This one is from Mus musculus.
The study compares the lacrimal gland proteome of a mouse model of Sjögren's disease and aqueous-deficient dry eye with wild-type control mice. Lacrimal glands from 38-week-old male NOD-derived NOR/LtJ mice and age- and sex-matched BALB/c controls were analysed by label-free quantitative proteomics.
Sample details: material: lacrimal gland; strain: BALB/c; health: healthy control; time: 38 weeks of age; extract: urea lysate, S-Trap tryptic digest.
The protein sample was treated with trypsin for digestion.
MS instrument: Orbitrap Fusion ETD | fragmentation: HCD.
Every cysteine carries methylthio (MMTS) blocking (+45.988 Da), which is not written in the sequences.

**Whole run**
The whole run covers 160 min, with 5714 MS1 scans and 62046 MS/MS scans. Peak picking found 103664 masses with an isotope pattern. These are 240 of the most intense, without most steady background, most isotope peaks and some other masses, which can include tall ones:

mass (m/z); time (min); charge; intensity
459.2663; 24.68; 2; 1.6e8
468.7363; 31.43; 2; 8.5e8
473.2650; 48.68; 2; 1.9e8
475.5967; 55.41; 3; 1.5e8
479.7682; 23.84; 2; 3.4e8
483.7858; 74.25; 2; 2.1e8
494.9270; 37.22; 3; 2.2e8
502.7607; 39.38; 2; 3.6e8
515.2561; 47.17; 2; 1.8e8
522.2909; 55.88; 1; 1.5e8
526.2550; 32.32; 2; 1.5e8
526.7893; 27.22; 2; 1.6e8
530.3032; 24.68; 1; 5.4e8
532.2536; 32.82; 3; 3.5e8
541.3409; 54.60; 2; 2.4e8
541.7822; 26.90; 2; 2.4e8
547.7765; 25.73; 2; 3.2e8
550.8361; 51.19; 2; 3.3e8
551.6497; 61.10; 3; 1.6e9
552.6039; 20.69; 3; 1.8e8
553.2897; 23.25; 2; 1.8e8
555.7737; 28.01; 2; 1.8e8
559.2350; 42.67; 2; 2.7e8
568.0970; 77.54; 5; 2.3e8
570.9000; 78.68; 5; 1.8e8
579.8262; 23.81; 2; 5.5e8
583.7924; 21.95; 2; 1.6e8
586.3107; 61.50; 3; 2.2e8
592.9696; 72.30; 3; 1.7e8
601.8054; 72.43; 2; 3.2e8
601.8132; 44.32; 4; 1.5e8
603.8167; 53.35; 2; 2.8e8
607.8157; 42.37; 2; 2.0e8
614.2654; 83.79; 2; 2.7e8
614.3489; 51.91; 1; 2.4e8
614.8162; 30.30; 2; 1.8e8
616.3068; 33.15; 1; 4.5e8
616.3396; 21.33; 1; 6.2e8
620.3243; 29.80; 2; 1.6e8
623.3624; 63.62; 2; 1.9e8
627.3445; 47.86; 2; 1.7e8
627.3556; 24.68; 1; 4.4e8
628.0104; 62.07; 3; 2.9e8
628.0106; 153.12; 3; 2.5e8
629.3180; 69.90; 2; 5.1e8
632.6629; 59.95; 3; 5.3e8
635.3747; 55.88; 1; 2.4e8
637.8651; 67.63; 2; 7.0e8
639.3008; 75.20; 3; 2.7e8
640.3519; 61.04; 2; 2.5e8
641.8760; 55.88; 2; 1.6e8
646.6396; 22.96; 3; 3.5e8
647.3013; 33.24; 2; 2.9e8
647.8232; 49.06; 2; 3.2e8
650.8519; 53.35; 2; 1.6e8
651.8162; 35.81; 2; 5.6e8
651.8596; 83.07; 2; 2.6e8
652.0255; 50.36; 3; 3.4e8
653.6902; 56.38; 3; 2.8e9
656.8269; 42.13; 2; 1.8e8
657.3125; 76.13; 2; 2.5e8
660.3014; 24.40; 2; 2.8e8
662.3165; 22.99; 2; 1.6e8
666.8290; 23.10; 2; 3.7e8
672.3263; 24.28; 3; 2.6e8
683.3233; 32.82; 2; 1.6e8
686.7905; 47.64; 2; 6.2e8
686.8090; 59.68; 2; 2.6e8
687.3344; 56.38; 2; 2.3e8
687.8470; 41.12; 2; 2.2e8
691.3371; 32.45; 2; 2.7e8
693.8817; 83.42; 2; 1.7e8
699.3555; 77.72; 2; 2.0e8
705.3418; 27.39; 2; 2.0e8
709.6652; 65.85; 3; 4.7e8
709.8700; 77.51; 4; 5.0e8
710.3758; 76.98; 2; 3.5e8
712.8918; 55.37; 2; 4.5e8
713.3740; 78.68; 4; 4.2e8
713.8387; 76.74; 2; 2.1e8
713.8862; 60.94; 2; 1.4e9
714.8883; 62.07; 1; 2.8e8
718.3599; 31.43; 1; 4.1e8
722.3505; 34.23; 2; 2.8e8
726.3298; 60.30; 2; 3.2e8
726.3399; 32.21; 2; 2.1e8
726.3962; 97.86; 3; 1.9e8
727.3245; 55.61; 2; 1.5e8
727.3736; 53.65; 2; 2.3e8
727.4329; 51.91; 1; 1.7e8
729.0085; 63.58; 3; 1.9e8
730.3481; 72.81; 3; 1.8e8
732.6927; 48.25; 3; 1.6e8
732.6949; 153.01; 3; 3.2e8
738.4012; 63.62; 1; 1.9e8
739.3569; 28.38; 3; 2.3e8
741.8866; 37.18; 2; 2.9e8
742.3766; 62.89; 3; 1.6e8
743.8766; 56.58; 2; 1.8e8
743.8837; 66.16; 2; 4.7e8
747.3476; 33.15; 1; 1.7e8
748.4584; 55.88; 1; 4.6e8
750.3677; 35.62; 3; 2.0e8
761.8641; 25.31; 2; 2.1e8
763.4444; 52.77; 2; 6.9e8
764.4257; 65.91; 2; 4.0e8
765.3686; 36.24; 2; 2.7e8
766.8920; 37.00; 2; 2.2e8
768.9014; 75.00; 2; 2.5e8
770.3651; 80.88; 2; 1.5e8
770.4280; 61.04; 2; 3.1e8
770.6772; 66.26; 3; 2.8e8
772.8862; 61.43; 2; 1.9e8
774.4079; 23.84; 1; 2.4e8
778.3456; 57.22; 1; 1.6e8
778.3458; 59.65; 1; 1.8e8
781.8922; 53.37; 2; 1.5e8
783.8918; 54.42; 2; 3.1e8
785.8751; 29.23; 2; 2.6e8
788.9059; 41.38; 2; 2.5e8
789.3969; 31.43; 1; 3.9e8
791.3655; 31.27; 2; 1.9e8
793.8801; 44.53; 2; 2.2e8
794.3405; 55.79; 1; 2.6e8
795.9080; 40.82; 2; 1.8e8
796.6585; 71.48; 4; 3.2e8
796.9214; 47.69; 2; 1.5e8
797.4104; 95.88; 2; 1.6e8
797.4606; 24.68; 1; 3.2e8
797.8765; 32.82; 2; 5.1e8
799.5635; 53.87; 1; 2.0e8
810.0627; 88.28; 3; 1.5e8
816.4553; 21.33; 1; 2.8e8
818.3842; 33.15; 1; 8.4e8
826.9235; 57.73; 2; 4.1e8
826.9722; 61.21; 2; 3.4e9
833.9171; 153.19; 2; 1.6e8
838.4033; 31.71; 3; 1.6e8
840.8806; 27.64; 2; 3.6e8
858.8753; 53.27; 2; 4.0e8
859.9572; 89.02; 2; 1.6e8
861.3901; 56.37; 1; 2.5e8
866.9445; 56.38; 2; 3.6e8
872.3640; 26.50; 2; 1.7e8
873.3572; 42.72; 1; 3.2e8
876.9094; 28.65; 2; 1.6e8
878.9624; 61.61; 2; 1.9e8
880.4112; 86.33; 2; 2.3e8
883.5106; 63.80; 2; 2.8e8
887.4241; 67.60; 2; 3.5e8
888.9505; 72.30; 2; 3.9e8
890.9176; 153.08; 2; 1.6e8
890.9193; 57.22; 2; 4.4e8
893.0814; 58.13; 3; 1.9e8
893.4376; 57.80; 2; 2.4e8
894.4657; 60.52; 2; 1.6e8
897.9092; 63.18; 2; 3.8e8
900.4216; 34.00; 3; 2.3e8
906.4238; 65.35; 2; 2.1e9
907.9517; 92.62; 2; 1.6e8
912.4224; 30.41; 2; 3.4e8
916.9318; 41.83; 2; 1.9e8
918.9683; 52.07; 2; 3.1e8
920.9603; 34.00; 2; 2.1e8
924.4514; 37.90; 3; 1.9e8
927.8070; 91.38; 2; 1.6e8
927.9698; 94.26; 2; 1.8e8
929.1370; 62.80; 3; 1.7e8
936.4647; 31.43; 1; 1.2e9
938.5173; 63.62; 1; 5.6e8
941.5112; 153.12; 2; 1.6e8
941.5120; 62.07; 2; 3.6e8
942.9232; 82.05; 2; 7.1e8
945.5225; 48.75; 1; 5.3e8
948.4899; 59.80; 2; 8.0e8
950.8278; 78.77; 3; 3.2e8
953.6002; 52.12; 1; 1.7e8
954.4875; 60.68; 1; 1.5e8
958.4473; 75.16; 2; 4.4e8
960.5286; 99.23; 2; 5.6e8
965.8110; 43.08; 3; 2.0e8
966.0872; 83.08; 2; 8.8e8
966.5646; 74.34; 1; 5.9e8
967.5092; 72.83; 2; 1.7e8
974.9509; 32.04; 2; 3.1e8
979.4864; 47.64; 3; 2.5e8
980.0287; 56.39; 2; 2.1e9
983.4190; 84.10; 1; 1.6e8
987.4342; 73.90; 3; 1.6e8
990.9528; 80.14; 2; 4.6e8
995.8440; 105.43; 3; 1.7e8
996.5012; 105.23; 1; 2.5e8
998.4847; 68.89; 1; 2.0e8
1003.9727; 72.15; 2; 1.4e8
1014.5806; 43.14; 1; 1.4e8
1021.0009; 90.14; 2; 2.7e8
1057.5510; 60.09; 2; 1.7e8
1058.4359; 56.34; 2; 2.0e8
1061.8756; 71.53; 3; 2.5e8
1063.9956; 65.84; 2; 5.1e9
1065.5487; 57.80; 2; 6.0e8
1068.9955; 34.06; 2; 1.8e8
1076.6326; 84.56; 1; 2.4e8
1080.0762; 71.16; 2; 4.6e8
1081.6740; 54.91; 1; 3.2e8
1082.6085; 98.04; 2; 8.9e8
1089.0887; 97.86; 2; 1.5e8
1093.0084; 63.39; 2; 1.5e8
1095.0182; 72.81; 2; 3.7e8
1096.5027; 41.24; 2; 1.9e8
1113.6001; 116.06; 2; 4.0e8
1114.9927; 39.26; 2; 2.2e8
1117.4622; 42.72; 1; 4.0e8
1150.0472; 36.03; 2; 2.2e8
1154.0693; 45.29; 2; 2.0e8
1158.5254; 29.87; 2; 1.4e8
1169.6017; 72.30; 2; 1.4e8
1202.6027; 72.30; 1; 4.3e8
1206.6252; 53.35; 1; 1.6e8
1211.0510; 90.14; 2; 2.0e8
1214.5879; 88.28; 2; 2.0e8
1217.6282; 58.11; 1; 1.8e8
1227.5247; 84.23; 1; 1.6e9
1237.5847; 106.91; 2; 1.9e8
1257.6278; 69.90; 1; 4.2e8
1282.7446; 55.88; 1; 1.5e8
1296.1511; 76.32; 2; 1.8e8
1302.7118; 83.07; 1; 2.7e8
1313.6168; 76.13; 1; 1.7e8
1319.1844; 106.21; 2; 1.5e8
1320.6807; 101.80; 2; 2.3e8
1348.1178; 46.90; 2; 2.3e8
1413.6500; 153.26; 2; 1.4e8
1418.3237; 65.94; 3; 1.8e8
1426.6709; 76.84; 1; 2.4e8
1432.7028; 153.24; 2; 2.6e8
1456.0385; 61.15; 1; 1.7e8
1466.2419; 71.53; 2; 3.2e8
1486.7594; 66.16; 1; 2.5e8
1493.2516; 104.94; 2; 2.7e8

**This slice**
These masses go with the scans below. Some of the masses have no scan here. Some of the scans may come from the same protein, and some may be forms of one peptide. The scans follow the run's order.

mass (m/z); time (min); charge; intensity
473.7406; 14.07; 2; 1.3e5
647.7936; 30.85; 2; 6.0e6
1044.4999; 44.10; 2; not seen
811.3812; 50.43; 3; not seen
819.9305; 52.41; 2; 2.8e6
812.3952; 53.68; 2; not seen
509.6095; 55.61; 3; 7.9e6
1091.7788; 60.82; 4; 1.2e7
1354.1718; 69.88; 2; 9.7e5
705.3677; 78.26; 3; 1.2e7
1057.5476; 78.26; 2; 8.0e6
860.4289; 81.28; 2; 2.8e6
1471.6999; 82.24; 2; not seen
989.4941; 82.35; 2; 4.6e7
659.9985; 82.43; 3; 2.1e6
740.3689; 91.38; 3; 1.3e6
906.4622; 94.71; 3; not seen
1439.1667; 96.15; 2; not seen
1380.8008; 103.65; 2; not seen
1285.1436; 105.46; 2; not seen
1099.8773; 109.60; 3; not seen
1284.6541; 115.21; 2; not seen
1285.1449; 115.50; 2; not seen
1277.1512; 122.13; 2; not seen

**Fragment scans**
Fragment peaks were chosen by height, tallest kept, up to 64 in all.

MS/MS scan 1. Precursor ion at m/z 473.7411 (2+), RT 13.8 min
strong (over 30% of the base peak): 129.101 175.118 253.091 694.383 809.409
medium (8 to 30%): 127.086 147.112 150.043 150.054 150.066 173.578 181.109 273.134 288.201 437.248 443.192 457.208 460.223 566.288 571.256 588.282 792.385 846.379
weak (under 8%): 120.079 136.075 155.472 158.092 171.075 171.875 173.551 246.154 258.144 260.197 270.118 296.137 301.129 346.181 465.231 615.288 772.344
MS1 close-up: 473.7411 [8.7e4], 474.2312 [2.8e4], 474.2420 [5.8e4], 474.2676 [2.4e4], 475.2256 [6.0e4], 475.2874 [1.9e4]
Peptide: HDKEYVR, probability 99%
Protein: Alpha-aminoadipic semialdehyde synthase, mitochondrial (Aass, Q99K67)
Peak labels:
- 136.075: imm Y
- 158.092: y1-NH3
- 175.118: y1
- 253.091: b2
- 258.144: internal KE
- 437.248: y3
- 566.288: y4
- 694.383: y5
- 792.385: y6-NH3
- 809.409: y6

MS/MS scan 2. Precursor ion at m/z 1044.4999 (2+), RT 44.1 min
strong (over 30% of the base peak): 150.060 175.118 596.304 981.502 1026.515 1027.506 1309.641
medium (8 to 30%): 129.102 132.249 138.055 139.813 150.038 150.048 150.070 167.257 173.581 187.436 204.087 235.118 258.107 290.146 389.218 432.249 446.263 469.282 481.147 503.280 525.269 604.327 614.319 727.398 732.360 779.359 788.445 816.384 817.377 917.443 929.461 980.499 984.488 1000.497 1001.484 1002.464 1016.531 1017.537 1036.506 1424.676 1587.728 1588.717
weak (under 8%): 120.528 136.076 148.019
Peptide: KTDGVYDPVEYEKYPER, probability 90%
Protein: Alpha-aminoadipic semialdehyde synthase, mitochondrial (Aass, Q99K67)
Peak labels:
- 136.076: imm Y
- 175.118: y1
- 779.359: b7
- 984.488: y7
- 1309.641: y10
- 1424.676: y11
- 1587.728: y12

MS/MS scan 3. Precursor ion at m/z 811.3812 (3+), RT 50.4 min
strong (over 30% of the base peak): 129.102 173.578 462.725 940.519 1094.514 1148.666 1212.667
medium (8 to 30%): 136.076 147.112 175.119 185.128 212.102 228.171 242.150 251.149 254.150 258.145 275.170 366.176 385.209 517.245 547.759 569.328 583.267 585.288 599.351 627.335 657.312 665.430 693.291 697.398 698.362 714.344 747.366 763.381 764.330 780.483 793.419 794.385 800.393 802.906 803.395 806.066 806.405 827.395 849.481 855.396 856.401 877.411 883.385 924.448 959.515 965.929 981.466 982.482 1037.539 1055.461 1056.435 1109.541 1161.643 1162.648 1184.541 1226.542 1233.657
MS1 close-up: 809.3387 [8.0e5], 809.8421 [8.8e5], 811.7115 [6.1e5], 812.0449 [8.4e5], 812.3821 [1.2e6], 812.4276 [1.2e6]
Peptide: unassigned

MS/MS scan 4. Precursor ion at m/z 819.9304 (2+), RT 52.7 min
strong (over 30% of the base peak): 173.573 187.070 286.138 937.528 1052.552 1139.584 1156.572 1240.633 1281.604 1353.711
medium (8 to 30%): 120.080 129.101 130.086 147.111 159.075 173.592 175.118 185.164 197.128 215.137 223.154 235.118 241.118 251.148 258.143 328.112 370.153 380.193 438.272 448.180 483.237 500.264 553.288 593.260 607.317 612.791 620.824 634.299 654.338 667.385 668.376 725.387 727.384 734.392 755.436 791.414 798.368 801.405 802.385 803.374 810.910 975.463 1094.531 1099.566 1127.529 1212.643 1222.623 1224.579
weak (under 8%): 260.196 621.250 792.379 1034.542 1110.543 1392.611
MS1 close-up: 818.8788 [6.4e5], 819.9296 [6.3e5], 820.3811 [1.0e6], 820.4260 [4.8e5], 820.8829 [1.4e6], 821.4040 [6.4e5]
Peptide: DAVITSN[Deamidated]GLLTDKYK, probability 99%
Protein: Alpha-aminoadipic semialdehyde synthase, mitochondrial (Aass, Q99K67)
Peak labels:
- 129.101: y1-H2O
- 130.086: y1-NH3
- 147.111: y1
- 159.075: a2
- 187.070: b2
- 197.128: internal IT-H2O
- 215.137: internal IT
- 258.143: a3
- 286.138: b3
- 438.272: y3
- 500.264: b5
- 553.288: y4
- 620.824: y11(2+)
- 654.338: y5
- 810.910: parent-H2O(2+)
- 937.528: y8
- 1034.542: y9-H2O
- 1052.552: y9
- 1139.584: y10
- 1222.623: y11-H2O
- 1240.633: y11
- 1353.711: y12

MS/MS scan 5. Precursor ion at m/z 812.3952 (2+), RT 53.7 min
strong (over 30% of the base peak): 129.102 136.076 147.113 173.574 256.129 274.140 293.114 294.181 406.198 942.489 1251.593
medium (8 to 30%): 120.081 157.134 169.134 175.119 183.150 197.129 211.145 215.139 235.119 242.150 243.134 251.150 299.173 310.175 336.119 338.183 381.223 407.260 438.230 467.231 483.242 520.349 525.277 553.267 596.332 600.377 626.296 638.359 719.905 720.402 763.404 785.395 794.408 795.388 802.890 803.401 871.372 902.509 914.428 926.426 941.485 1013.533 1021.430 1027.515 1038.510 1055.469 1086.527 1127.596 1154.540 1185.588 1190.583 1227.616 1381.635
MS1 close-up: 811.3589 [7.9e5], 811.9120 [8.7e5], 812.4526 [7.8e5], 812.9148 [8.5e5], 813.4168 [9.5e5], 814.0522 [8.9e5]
Peptide: SSVVPVEGCPELPHK, probability 99%
Protein: Alpha-aminoadipic semialdehyde synthase, mitochondrial (Aass, Q99K67)
Peak labels:
- 129.102: y1-H2O
- 147.113: y1
- 256.129: b3-H2O
- 274.140: b3
- 381.223: y3
- 626.296: y11(2+)
- 720.402: y6
- 803.401: parent-H2O(2+)
- 926.426: y8
- 1055.469: y9
- 1154.540: y10
- 1251.593: y11

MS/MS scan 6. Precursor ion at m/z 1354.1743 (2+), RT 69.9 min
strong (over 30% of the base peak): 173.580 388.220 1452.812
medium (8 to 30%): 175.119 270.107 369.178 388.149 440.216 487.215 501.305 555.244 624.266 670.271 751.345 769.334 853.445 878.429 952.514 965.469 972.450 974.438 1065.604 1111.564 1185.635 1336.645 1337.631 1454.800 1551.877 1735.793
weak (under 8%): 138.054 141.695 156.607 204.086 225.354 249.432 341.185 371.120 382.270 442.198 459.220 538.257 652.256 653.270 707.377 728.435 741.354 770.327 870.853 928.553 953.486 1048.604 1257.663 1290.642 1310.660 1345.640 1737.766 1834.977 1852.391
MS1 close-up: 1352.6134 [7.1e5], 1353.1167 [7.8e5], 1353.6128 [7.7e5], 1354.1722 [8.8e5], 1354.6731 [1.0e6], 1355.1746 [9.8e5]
Peptide: ANSDVPGDVADDVPVAQETVQVIPGSK, probability 90%
Protein: Oxysterol-binding protein-related protein 2 (Osbpl2, Q8BX94)
Peak labels:
- 270.107: internal PGD
- 369.178: internal DVPG
- 371.120: b4-NH3
- 388.149: b4
- 388.220: y4
- 440.216: internal PGDVA
- 459.220: a5
- 487.215: b5
- 501.305: y5
- 555.244: internal PGDVAD
- 624.266: b7-NH3
- 728.435: y7
- 928.553: y9
- 1185.635: y11
- 1452.812: y14
- 1551.877: y15
- 1834.977: y18-H2O

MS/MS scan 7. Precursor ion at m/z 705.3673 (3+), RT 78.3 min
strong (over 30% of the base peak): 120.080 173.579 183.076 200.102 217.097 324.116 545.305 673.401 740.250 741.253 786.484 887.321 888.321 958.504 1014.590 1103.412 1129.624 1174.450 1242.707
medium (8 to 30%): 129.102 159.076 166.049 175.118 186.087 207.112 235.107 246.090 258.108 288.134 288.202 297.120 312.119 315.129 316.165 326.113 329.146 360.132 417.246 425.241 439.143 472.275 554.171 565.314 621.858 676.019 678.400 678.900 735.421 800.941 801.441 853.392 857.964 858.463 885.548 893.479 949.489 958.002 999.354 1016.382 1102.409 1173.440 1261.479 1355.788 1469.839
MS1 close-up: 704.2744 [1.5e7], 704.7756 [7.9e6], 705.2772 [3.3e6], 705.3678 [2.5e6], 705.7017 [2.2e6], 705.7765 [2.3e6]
Peptide: AQEANMNLLDEVLKQEIR, probability 99%
Protein: Alpha-aminoadipic semialdehyde synthase, mitochondrial (Aass, Q99K67)
Peak labels:
- 175.118: y1
- 183.076: b2-NH3
- 186.087: internal AN
- 200.102: b2
- 246.090: internal NM
- 258.108: internal QE
- 288.202: y2
- 297.120: internal EAN-H2O
- 312.119: b3-NH3
- 315.129: internal EAN
- 329.146: b3
- 360.132: internal NMN
- 417.246: y3
- 545.305: y4
- 565.314: y9(2+)
- 621.858: y10(2+)
- 673.401: y5
- 678.400: y11(2+)
- 678.900: y11(2+) M+1
- 735.421: y12(2+)
- 786.484: y6
- 800.941: y13(2+)
- 801.441: y13(2+) M+1
- 857.964: y14(2+)
- 858.463: y14(2+) M+1
- 885.548: y7
- 893.479: y15(2+)
- 949.489: y16-NH3(2+)
- 958.002: y16(2+)
- 958.504: y16(2+) M+1
- 1014.590: y8
- 1129.624: y9
- 1242.707: y10
- 1355.788: y11
- 1469.839: y12
Likely co-fragmented peptide: FSASQFWDDCR/2 at m/z 704.27, with b2 235.107, y2 324.116, y3 439.143, y4 554.171, y5 740.250, y6 887.321, y8 1102.409, y9 1173.440

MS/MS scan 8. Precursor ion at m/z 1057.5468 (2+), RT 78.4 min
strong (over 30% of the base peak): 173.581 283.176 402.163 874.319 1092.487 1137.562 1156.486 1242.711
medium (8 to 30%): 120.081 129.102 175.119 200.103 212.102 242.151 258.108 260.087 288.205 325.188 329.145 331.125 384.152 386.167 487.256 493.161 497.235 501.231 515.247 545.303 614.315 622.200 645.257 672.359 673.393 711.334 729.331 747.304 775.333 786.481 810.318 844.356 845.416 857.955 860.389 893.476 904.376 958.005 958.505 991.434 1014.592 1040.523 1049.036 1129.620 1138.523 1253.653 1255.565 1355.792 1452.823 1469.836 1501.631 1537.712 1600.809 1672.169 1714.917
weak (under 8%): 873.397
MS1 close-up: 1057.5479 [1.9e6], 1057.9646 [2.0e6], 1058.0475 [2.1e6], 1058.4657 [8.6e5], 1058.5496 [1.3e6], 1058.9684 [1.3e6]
Same neutral mass as scan 7, in a different charge state and at about the same time. Shared peaks include scan 7's y8, y9, y10, y11, y12, y14(2+), y15(2+) and y16(2+).
Peptide: AQEANMNLLDEVLKQEIR, probability 99%
Protein: Alpha-aminoadipic semialdehyde synthase, mitochondrial (Aass, Q99K67)
Peak labels:
- 175.119: y1
- 200.103: b2
- 288.205: y2
- 329.145: b3
- 545.303: y4
- 645.257: b6
- 673.393: y5
- 786.481: y6
- 857.955: y14(2+)
- 893.476: y15(2+)
- 958.005: y16(2+)
- 958.505: y16(2+) M+1
- 1014.592: y8
- 1049.036: parent-NH3(2+)
- 1129.620: y9
- 1242.711: y10
- 1355.792: y11
- 1452.823: y12-NH3
- 1469.836: y12
- 1714.917: y14

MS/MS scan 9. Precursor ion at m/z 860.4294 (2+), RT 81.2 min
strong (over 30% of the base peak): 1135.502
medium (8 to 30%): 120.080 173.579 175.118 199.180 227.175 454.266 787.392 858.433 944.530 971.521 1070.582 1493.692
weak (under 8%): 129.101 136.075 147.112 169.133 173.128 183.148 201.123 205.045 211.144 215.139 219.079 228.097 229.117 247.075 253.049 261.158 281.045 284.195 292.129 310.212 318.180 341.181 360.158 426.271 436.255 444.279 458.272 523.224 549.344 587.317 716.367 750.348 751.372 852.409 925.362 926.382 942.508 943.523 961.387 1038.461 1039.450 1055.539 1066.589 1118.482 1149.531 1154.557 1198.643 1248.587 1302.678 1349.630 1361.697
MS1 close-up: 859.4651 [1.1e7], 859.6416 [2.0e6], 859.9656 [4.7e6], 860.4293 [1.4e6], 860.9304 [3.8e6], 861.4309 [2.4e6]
Peptide: LLGSTIPLCSAQWER, probability 99%
Protein: Carnitine O-palmitoyltransferase 1, liver isoform (Cpt1a, P97742)
Peak labels:
- 175.118: y1
- 199.180: a2
- 227.175: b2
- 284.195: b3
- 454.266: b5-H2O
- 925.362: y7
- 1118.482: y9-NH3
- 1135.502: y9
- 1248.587: y10
- 1349.630: y11
- 1493.692: y13
Likely co-fragmented peptide: DMLYQVLAAEEPSVR/2 at m/z 860.93, with b2 247.075, b3 360.158, y4 458.272, b4 523.224, y5 587.317, b6 750.348, y7 787.392, y8 858.433, y10 1070.582, y11 1198.643, y12 1361.697

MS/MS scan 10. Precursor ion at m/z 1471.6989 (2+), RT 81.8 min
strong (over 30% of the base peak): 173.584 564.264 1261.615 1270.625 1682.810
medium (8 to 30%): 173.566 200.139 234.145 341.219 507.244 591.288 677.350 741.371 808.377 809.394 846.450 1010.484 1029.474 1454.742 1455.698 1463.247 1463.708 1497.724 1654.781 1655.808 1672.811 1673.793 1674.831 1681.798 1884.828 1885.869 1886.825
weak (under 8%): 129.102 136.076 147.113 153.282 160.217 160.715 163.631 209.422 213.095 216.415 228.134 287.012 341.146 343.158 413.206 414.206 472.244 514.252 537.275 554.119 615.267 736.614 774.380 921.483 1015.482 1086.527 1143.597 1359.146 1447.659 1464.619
Peptide: NIFSFYLNRDPEGQPGGELMLGGTDSK, probability 90%
Protein: Cathepsin D (Ctsd, P18242)
Peak labels:
- 129.102: y1-H2O
- 136.076: imm Y
- 147.113: y1
- 200.139: a2
- 228.134: b2
- 234.145: y2
- 341.146: internal PGGE
- 507.244: y5
- 564.264: y6
- 591.288: b5-H2O
- 677.350: y7
- 808.377: y8
- 921.483: y9
- 1029.474: y20(2+)
- 1261.615: y13
- 1270.625: b10
- 1654.781: y17-H2O
- 1672.811: y17
- 1681.798: b14
- 1682.810: b14 M+1

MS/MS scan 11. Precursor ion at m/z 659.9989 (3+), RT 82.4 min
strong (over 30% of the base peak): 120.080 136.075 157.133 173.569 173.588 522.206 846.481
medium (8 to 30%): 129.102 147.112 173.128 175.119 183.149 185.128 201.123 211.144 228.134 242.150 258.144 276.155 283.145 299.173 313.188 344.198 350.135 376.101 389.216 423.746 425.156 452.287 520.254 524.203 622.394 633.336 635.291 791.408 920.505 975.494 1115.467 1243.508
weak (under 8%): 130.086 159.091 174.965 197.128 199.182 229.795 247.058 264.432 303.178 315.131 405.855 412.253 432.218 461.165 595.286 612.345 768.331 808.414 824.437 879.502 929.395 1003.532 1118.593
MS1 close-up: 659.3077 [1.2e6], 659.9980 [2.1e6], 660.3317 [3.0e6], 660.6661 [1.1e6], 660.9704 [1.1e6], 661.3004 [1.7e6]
Peptide: AIGAVPLIQGEYMIPCEK, probability 99%
Protein: Cathepsin D (Ctsd, P18242)
Peak labels:
- 129.102: y1-H2O
- 130.086: y1-NH3
- 136.075: imm Y
- 147.112: y1
- 157.133: a2
- 185.128: b2
- 228.134: internal GAV
- 242.150: b3
- 258.144: y2-H2O
- 276.155: y2
- 299.173: internal IQG
- 313.188: b4
- 315.131: internal QGE
- 350.135: internal GEY
- 376.101: internal PCE
- 412.253: b5
- 425.156: y3
- 452.287: internal PLIQ
- 522.206: y4
- 622.394: b7
- 635.291: y5
- 929.395: y7
- 1115.467: y9
- 1243.508: y10

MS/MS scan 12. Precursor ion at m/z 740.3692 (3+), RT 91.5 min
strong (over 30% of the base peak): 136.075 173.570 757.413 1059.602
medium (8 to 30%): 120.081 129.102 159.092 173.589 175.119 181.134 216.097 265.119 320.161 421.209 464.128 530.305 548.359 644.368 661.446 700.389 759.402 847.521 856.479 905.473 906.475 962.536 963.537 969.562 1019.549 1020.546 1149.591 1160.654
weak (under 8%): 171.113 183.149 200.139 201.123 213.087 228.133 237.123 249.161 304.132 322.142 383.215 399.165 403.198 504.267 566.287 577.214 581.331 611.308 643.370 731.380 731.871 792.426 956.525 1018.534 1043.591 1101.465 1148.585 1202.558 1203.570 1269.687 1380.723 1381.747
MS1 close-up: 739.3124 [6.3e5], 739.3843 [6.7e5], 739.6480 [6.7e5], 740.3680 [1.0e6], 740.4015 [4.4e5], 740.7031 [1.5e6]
Peptide: GGCEAIVDTGTSLLVGPVEEVK, probability 90%
Protein: Cathepsin D (Ctsd, P18242)
Peak labels:
- 129.102: y1-H2O
- 464.128: b5
- 504.267: y4
- 577.214: b6
- 700.389: y6
- 757.413: y7
- 856.479: y8
- 969.562: y9

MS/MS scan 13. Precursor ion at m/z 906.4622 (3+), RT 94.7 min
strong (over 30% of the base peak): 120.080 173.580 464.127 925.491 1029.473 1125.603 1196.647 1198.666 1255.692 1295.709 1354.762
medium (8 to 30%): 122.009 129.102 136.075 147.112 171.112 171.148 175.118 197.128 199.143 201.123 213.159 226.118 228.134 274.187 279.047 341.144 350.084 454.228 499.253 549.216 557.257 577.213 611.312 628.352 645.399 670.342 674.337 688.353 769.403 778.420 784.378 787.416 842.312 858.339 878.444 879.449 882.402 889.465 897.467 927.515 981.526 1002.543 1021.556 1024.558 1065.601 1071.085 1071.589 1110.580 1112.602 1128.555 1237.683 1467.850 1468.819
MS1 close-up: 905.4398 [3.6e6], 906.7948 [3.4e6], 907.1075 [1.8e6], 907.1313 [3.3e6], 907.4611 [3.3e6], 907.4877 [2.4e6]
Relative to scan 12, the neutral mass is about 498.28 Da heavier. Recurring here: scan 12's b5 and b6. Moved by the same mass: scan 12's y4 to 1002.543 (y8 here), y6 to 1198.666 (y10 here), y7 to 1255.692 (y11 here), y8 to 1354.762 (y12 here), y9 to 1467.850 (y13 here).
Peptide: GGCEAIVDTGTSLLVGPVEEVKELQK, probability 90%
Protein: Cathepsin D (Ctsd, P18242)
Peak labels:
- 129.102: y1-H2O
- 147.112: y1
- 350.084: internal CEA
- 464.127: b5
- 549.216: a6
- 577.213: b6
- 628.352: y11(2+)
- 645.399: y5
- 1002.543: y8
- 1021.556: y19(2+)
- 1071.085: y20(2+)
- 1071.589: y20(2+) M+1
- 1198.666: y10
- 1237.683: y11-H2O
- 1255.692: y11
- 1354.762: y12
- 1467.850: y13

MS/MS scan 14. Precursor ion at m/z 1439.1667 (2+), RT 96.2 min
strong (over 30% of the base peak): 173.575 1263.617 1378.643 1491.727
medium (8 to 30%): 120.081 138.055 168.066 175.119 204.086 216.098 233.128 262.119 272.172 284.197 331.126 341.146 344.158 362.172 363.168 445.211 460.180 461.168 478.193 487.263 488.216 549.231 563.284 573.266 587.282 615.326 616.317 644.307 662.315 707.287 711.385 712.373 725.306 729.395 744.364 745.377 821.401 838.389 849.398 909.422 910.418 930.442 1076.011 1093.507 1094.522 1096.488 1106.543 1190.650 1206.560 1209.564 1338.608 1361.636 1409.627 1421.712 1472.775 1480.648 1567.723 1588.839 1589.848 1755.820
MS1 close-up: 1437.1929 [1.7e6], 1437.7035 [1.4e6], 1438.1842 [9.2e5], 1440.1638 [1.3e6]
Peptide: FNTDIAPYTTCLIN[Deamidated]GIYWEQNTPR, probability 90%
Protein: Alpha-aminoadipic semialdehyde synthase, mitochondrial (Aass, Q99K67)
Peak labels:
- 120.081: imm F
- 175.119: y1
- 216.098: internal NT
- 262.119: b2
- 272.172: y2
- 331.126: internal NTD
- 344.158: internal QNT
- 362.172: internal PYT
- 363.168: b3
- 460.180: b4-H2O
- 461.168: b4-NH3
- 478.193: b4
- 487.263: y4
- 573.266: b5-H2O
- 615.326: y5
- 644.307: b6-H2O
- 662.315: b6
- 725.306: internal PYTTCL
- 744.364: y6
- 930.442: y7
- 1093.507: y8
- 1263.617: y10
- 1378.643: y11
- 1491.727: y12

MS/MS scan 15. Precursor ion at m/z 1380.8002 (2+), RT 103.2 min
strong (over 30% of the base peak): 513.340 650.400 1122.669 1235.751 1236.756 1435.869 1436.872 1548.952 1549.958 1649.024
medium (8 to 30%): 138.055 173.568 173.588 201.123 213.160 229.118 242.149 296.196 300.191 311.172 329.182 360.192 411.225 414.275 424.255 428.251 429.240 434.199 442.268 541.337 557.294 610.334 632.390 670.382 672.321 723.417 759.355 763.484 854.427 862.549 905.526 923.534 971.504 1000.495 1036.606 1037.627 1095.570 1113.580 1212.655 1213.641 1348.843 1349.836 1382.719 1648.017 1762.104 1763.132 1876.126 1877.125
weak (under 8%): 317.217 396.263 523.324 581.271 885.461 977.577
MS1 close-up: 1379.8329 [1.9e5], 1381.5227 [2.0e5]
Peptide: LQSLVESQDLVISLLPYVLHPVVAK, probability 99%
Protein: Alpha-aminoadipic semialdehyde synthase, mitochondrial (Aass, Q99K67)
Peak labels:
- 201.123: y2-NH3
- 213.160: internal LV
- 229.118: internal VE
- 242.149: b2
- 296.196: internal PVV
- 300.191: y3-NH3
- 311.172: b3-H2O
- 317.217: y3
- 329.182: b3
- 360.192: internal PYV
- 414.275: a4
- 424.255: b4-H2O
- 428.251: internal QSLV
- 442.268: b4
- 513.340: y5
- 523.324: b5-H2O
- 541.337: b5
- 610.334: internal PYVLH
- 650.400: y6
- 670.382: b6
- 763.484: y7
- 862.549: y8
- 885.461: b8
- 1000.495: b9
- 1095.570: b10-H2O
- 1113.580: b10
- 1122.669: y10
- 1212.655: b11
- 1235.751: y11
- 1236.756: y11 M+1
- 1348.843: y12
- 1349.836: y12 M+1
- 1435.869: y13
- 1548.952: y14
- 1648.017: y15
- 1649.024: y15 M+1
- 1876.126: y17
- 1877.125: y17 M+1

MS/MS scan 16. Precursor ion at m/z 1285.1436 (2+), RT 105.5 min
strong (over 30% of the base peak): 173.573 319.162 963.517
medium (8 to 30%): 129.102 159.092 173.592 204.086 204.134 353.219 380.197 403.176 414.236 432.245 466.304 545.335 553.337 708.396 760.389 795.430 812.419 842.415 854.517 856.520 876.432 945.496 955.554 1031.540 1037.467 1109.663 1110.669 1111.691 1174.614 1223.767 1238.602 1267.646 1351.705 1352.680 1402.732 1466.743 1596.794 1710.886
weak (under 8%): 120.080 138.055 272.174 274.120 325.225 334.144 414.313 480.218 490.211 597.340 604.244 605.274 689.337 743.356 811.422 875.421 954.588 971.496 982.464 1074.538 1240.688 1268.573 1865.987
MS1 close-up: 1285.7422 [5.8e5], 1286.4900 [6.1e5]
Peptide: FSWSPVGVLMNIM[Oxidation]QPASYLLN[Deamidated]GK, probability 98%
Protein: Alpha-aminoadipic semialdehyde synthase, mitochondrial (Aass, Q99K67)
Peak labels:
- 120.080: imm F
- 129.102: y1-H2O
- 159.092: imm W
- 204.134: y2
- 319.162: y3
- 353.219: internal PVGV
- 403.176: b3-H2O
- 414.236: y4-H2O
- 432.245: y4
- 466.304: internal PVGVL
- 490.211: b4-H2O
- 545.335: y5
- 605.274: b5
- 708.396: y6
- 743.356: b7-H2O
- 795.430: y7
- 842.415: b8-H2O
- 945.496: y9-H2O
- 963.517: y9
- 1031.540: y19(2+)
- 1074.538: y10-NH3
- 1174.614: y11-CH4SO
- 1238.602: y11
- 1351.705: y12
- 1596.794: y14

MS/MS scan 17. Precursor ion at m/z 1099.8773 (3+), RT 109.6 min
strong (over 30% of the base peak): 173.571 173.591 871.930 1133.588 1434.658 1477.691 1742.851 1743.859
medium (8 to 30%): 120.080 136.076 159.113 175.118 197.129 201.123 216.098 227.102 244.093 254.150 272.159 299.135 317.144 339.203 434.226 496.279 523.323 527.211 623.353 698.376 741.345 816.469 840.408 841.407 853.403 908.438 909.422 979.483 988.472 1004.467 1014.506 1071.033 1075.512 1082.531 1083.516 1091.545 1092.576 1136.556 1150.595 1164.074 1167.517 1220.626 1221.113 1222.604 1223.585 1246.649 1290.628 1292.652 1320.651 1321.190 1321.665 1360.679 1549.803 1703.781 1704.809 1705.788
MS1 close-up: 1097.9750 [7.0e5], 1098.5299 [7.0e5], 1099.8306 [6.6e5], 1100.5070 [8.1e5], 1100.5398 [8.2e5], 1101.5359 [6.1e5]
Peptide: SVDDAGITVIGELGLDPGLDHMLAMETIDTAK, probability 90%
Protein: Alpha-aminoadipic semialdehyde synthase, mitochondrial (Aass, Q99K67)
Peak labels:
- 159.113: a2
- 201.123: y2-NH3
- 244.093: internal DAG
- 434.226: y4
- 527.211: b6-H2O
- 741.345: b8-H2O
- 840.408: b9-H2O
- 871.930: y16(2+)
- 908.438: y8
- 979.483: y9
- 1014.506: y19(2+)
- 1071.033: y20(2+)
- 1092.576: y10
- 1164.074: y22(2+)
- 1220.626: y23(2+)
- 1223.585: y11
- 1320.651: y25(2+)
- 1360.679: y12
- 1742.851: y16
- 1743.859: y16 M+1

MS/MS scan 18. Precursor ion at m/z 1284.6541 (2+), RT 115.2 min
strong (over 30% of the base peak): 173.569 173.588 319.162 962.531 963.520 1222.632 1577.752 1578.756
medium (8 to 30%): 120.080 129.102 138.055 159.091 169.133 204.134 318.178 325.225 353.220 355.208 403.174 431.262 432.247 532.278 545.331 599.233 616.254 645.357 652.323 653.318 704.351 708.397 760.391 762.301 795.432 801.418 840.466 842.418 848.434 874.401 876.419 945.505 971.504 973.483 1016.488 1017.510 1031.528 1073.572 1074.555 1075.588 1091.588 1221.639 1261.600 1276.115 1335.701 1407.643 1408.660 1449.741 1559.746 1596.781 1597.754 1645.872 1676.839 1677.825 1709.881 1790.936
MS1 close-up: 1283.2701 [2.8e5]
Against scan 16, the neutral mass is about 0.98 Da lighter. Shared peaks include scan 16's y2. Moved by the same mass: scan 16's y3 to 318.178, y4 to 431.262, y9 to 962.531.
Peptide: FSWSPVGVLM[Oxidation]NIMQPASYLLNGK, probability 90%
Protein: Alpha-aminoadipic semialdehyde synthase, mitochondrial (Aass, Q99K67)
Peak labels:
- 120.080: imm F
- 129.102: y1-H2O
- 159.091: imm W
- 204.134: y2
- 318.178: y3
- 353.220: internal PVGV
- 403.174: b3-H2O
- 431.262: y4
- 532.278: internal PASYL
- 645.357: internal PASYLL
- 704.351: b6
- 842.418: b8-H2O
- 945.505: y9-NH3
- 962.531: y9
- 1073.572: y10-NH3
- 1074.555: y20(2+)
- 1221.639: y11
- 1276.115: parent-NH3(2+)
- 1577.752: y14-H2O
- 1578.756: y14-NH3
- 1790.936: y16-NH3

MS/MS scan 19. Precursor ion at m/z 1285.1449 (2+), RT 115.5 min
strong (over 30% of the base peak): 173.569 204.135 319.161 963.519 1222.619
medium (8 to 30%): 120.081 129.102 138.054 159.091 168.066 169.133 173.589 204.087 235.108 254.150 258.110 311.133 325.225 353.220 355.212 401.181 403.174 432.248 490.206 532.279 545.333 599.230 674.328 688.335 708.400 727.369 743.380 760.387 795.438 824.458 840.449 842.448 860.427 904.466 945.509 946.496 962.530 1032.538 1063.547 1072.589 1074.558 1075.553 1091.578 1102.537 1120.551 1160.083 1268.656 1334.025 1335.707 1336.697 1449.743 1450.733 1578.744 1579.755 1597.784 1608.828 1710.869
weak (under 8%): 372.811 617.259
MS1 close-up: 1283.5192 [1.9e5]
The same precursor as scan 16, but 10 min later. A modification may sit on another residue here, which would move the fragments between the two sites. Shared peaks include that scan's y2, y3, y4, y5, y6, y7 and y9.
Peptide: FSWSPVGVLM[Oxidation]NIMQPASYLLN[Deamidated]GK, probability 98%
Protein: Alpha-aminoadipic semialdehyde synthase, mitochondrial (Aass, Q99K67)
Peak labels:
- 120.081: imm F
- 129.102: y1-H2O
- 159.091: imm W
- 204.135: y2
- 235.108: b2
- 254.150: internal PVG
- 319.161: y3
- 353.220: internal PVGV
- 403.174: b3-H2O
- 432.248: y4
- 490.206: b4-H2O
- 532.279: internal PASYL
- 545.333: y5
- 708.400: y6
- 795.438: y7
- 860.427: b8
- 945.509: y9-H2O
- 946.496: y9-NH3
- 963.519: y9
- 1074.558: y10-NH3
- 1075.553: y10-NH3 M+1
- 1091.578: y10
- 1102.537: b10-H2O
- 1120.551: b10
- 1222.619: y11
- 1335.707: y12
- 1449.743: y13
- 1579.755: y14-NH3
- 1710.869: b16-CH4SO

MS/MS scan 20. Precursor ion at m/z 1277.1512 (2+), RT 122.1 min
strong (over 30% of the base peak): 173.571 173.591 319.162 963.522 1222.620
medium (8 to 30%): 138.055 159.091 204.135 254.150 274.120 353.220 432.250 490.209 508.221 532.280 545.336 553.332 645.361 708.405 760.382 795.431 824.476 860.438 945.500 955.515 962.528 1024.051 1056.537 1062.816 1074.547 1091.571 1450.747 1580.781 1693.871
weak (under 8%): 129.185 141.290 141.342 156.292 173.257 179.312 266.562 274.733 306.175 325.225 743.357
Against scan 16, the neutral mass is about 15.98 Da lighter. The peaks in common include that scan's y2, y3, y4, y5, y6, y7 and y9. Moved by the same mass: that scan's y11 to 1222.620, y14 to 1580.781.
Peptide: FSWSPVGVLMNIMQPASYLLN[Deamidated]GK, probability 90%
Protein: Alpha-aminoadipic semialdehyde synthase, mitochondrial (Aass, Q99K67)
Peak labels:
- 159.091: imm W
- 204.135: y2
- 254.150: internal PVG
- 274.120: internal SW
- 319.162: y3
- 353.220: internal PVGV
- 432.250: y4
- 490.209: b4-H2O
- 508.221: b4
- 532.280: internal PASYL
- 545.336: y5
- 645.361: internal PASYLL
- 708.405: y6
- 743.357: b7-H2O
- 795.431: y7
- 860.438: b8
- 945.500: y9-H2O
- 955.515: b9-H2O
- 963.522: y9
- 1074.547: y10-NH3
- 1091.571: y10
- 1222.620: y11
- 1580.781: y14
- 1693.871: y15

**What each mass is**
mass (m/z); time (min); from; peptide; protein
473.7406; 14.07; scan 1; HDKEYVR; Aass
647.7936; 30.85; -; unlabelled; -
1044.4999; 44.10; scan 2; KTDGVYDPVEYEKYPER; Aass
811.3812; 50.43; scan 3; unlabelled; -
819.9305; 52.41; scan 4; DAVITSN[Deamidated]GLLTDKYK; Aass
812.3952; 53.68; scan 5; SSVVPVEGCPELPHK; Aass
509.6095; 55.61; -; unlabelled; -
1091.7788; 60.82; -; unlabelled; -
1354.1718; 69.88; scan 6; ANSDVPGDVADDVPVAQETVQVIPGSK; Osbpl2
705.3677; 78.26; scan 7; AQEANMNLLDEVLKQEIR; Aass
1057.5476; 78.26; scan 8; AQEANMNLLDEVLKQEIR; Aass
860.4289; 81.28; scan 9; LLGSTIPLCSAQWER; Cpt1a
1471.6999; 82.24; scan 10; NIFSFYLNRDPEGQPGGELMLGGTDSK; Ctsd
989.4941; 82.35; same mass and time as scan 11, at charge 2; AIGAVPLIQGEYMIPCEK; Ctsd
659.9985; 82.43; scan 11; AIGAVPLIQGEYMIPCEK; Ctsd
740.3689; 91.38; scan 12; GGCEAIVDTGTSLLVGPVEEVK; Ctsd
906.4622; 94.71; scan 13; GGCEAIVDTGTSLLVGPVEEVKELQK; Ctsd
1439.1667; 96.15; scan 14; FNTDIAPYTTCLIN[Deamidated]GIYWEQNTPR; Aass
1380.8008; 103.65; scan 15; LQSLVESQDLVISLLPYVLHPVVAK; Aass
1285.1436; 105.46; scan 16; FSWSPVGVLMNIM[Oxidation]QPASYLLN[Deamidated]GK; Aass
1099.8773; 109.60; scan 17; SVDDAGITVIGELGLDPGLDHMLAMETIDTAK; Aass
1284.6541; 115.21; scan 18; FSWSPVGVLM[Oxidation]NIMQPASYLLNGK; Aass
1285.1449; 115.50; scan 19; FSWSPVGVLM[Oxidation]NIMQPASYLLN[Deamidated]GK; Aass
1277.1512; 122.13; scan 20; FSWSPVGVLMNIMQPASYLLN[Deamidated]GK; Aass

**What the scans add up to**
- Scans 1, 2, 4, 5, 7, 8, 14, 15, 16, 17, 18, 19 and 20: 9 peptides of Alpha-aminoadipic semialdehyde synthase, mitochondrial (Aass, Q99K67). These scans cover residues 68-74, 115-132, 274-290, 295-318, 334-348, 446-460, 540-564, 589-620 and 650-672 of its 926 residues.
- Scans 10, 11, 12 and 13: 4 peptides of Cathepsin D (Ctsd, P18242). These scans cover residues 225-251 and 286-329 of its 410 residues.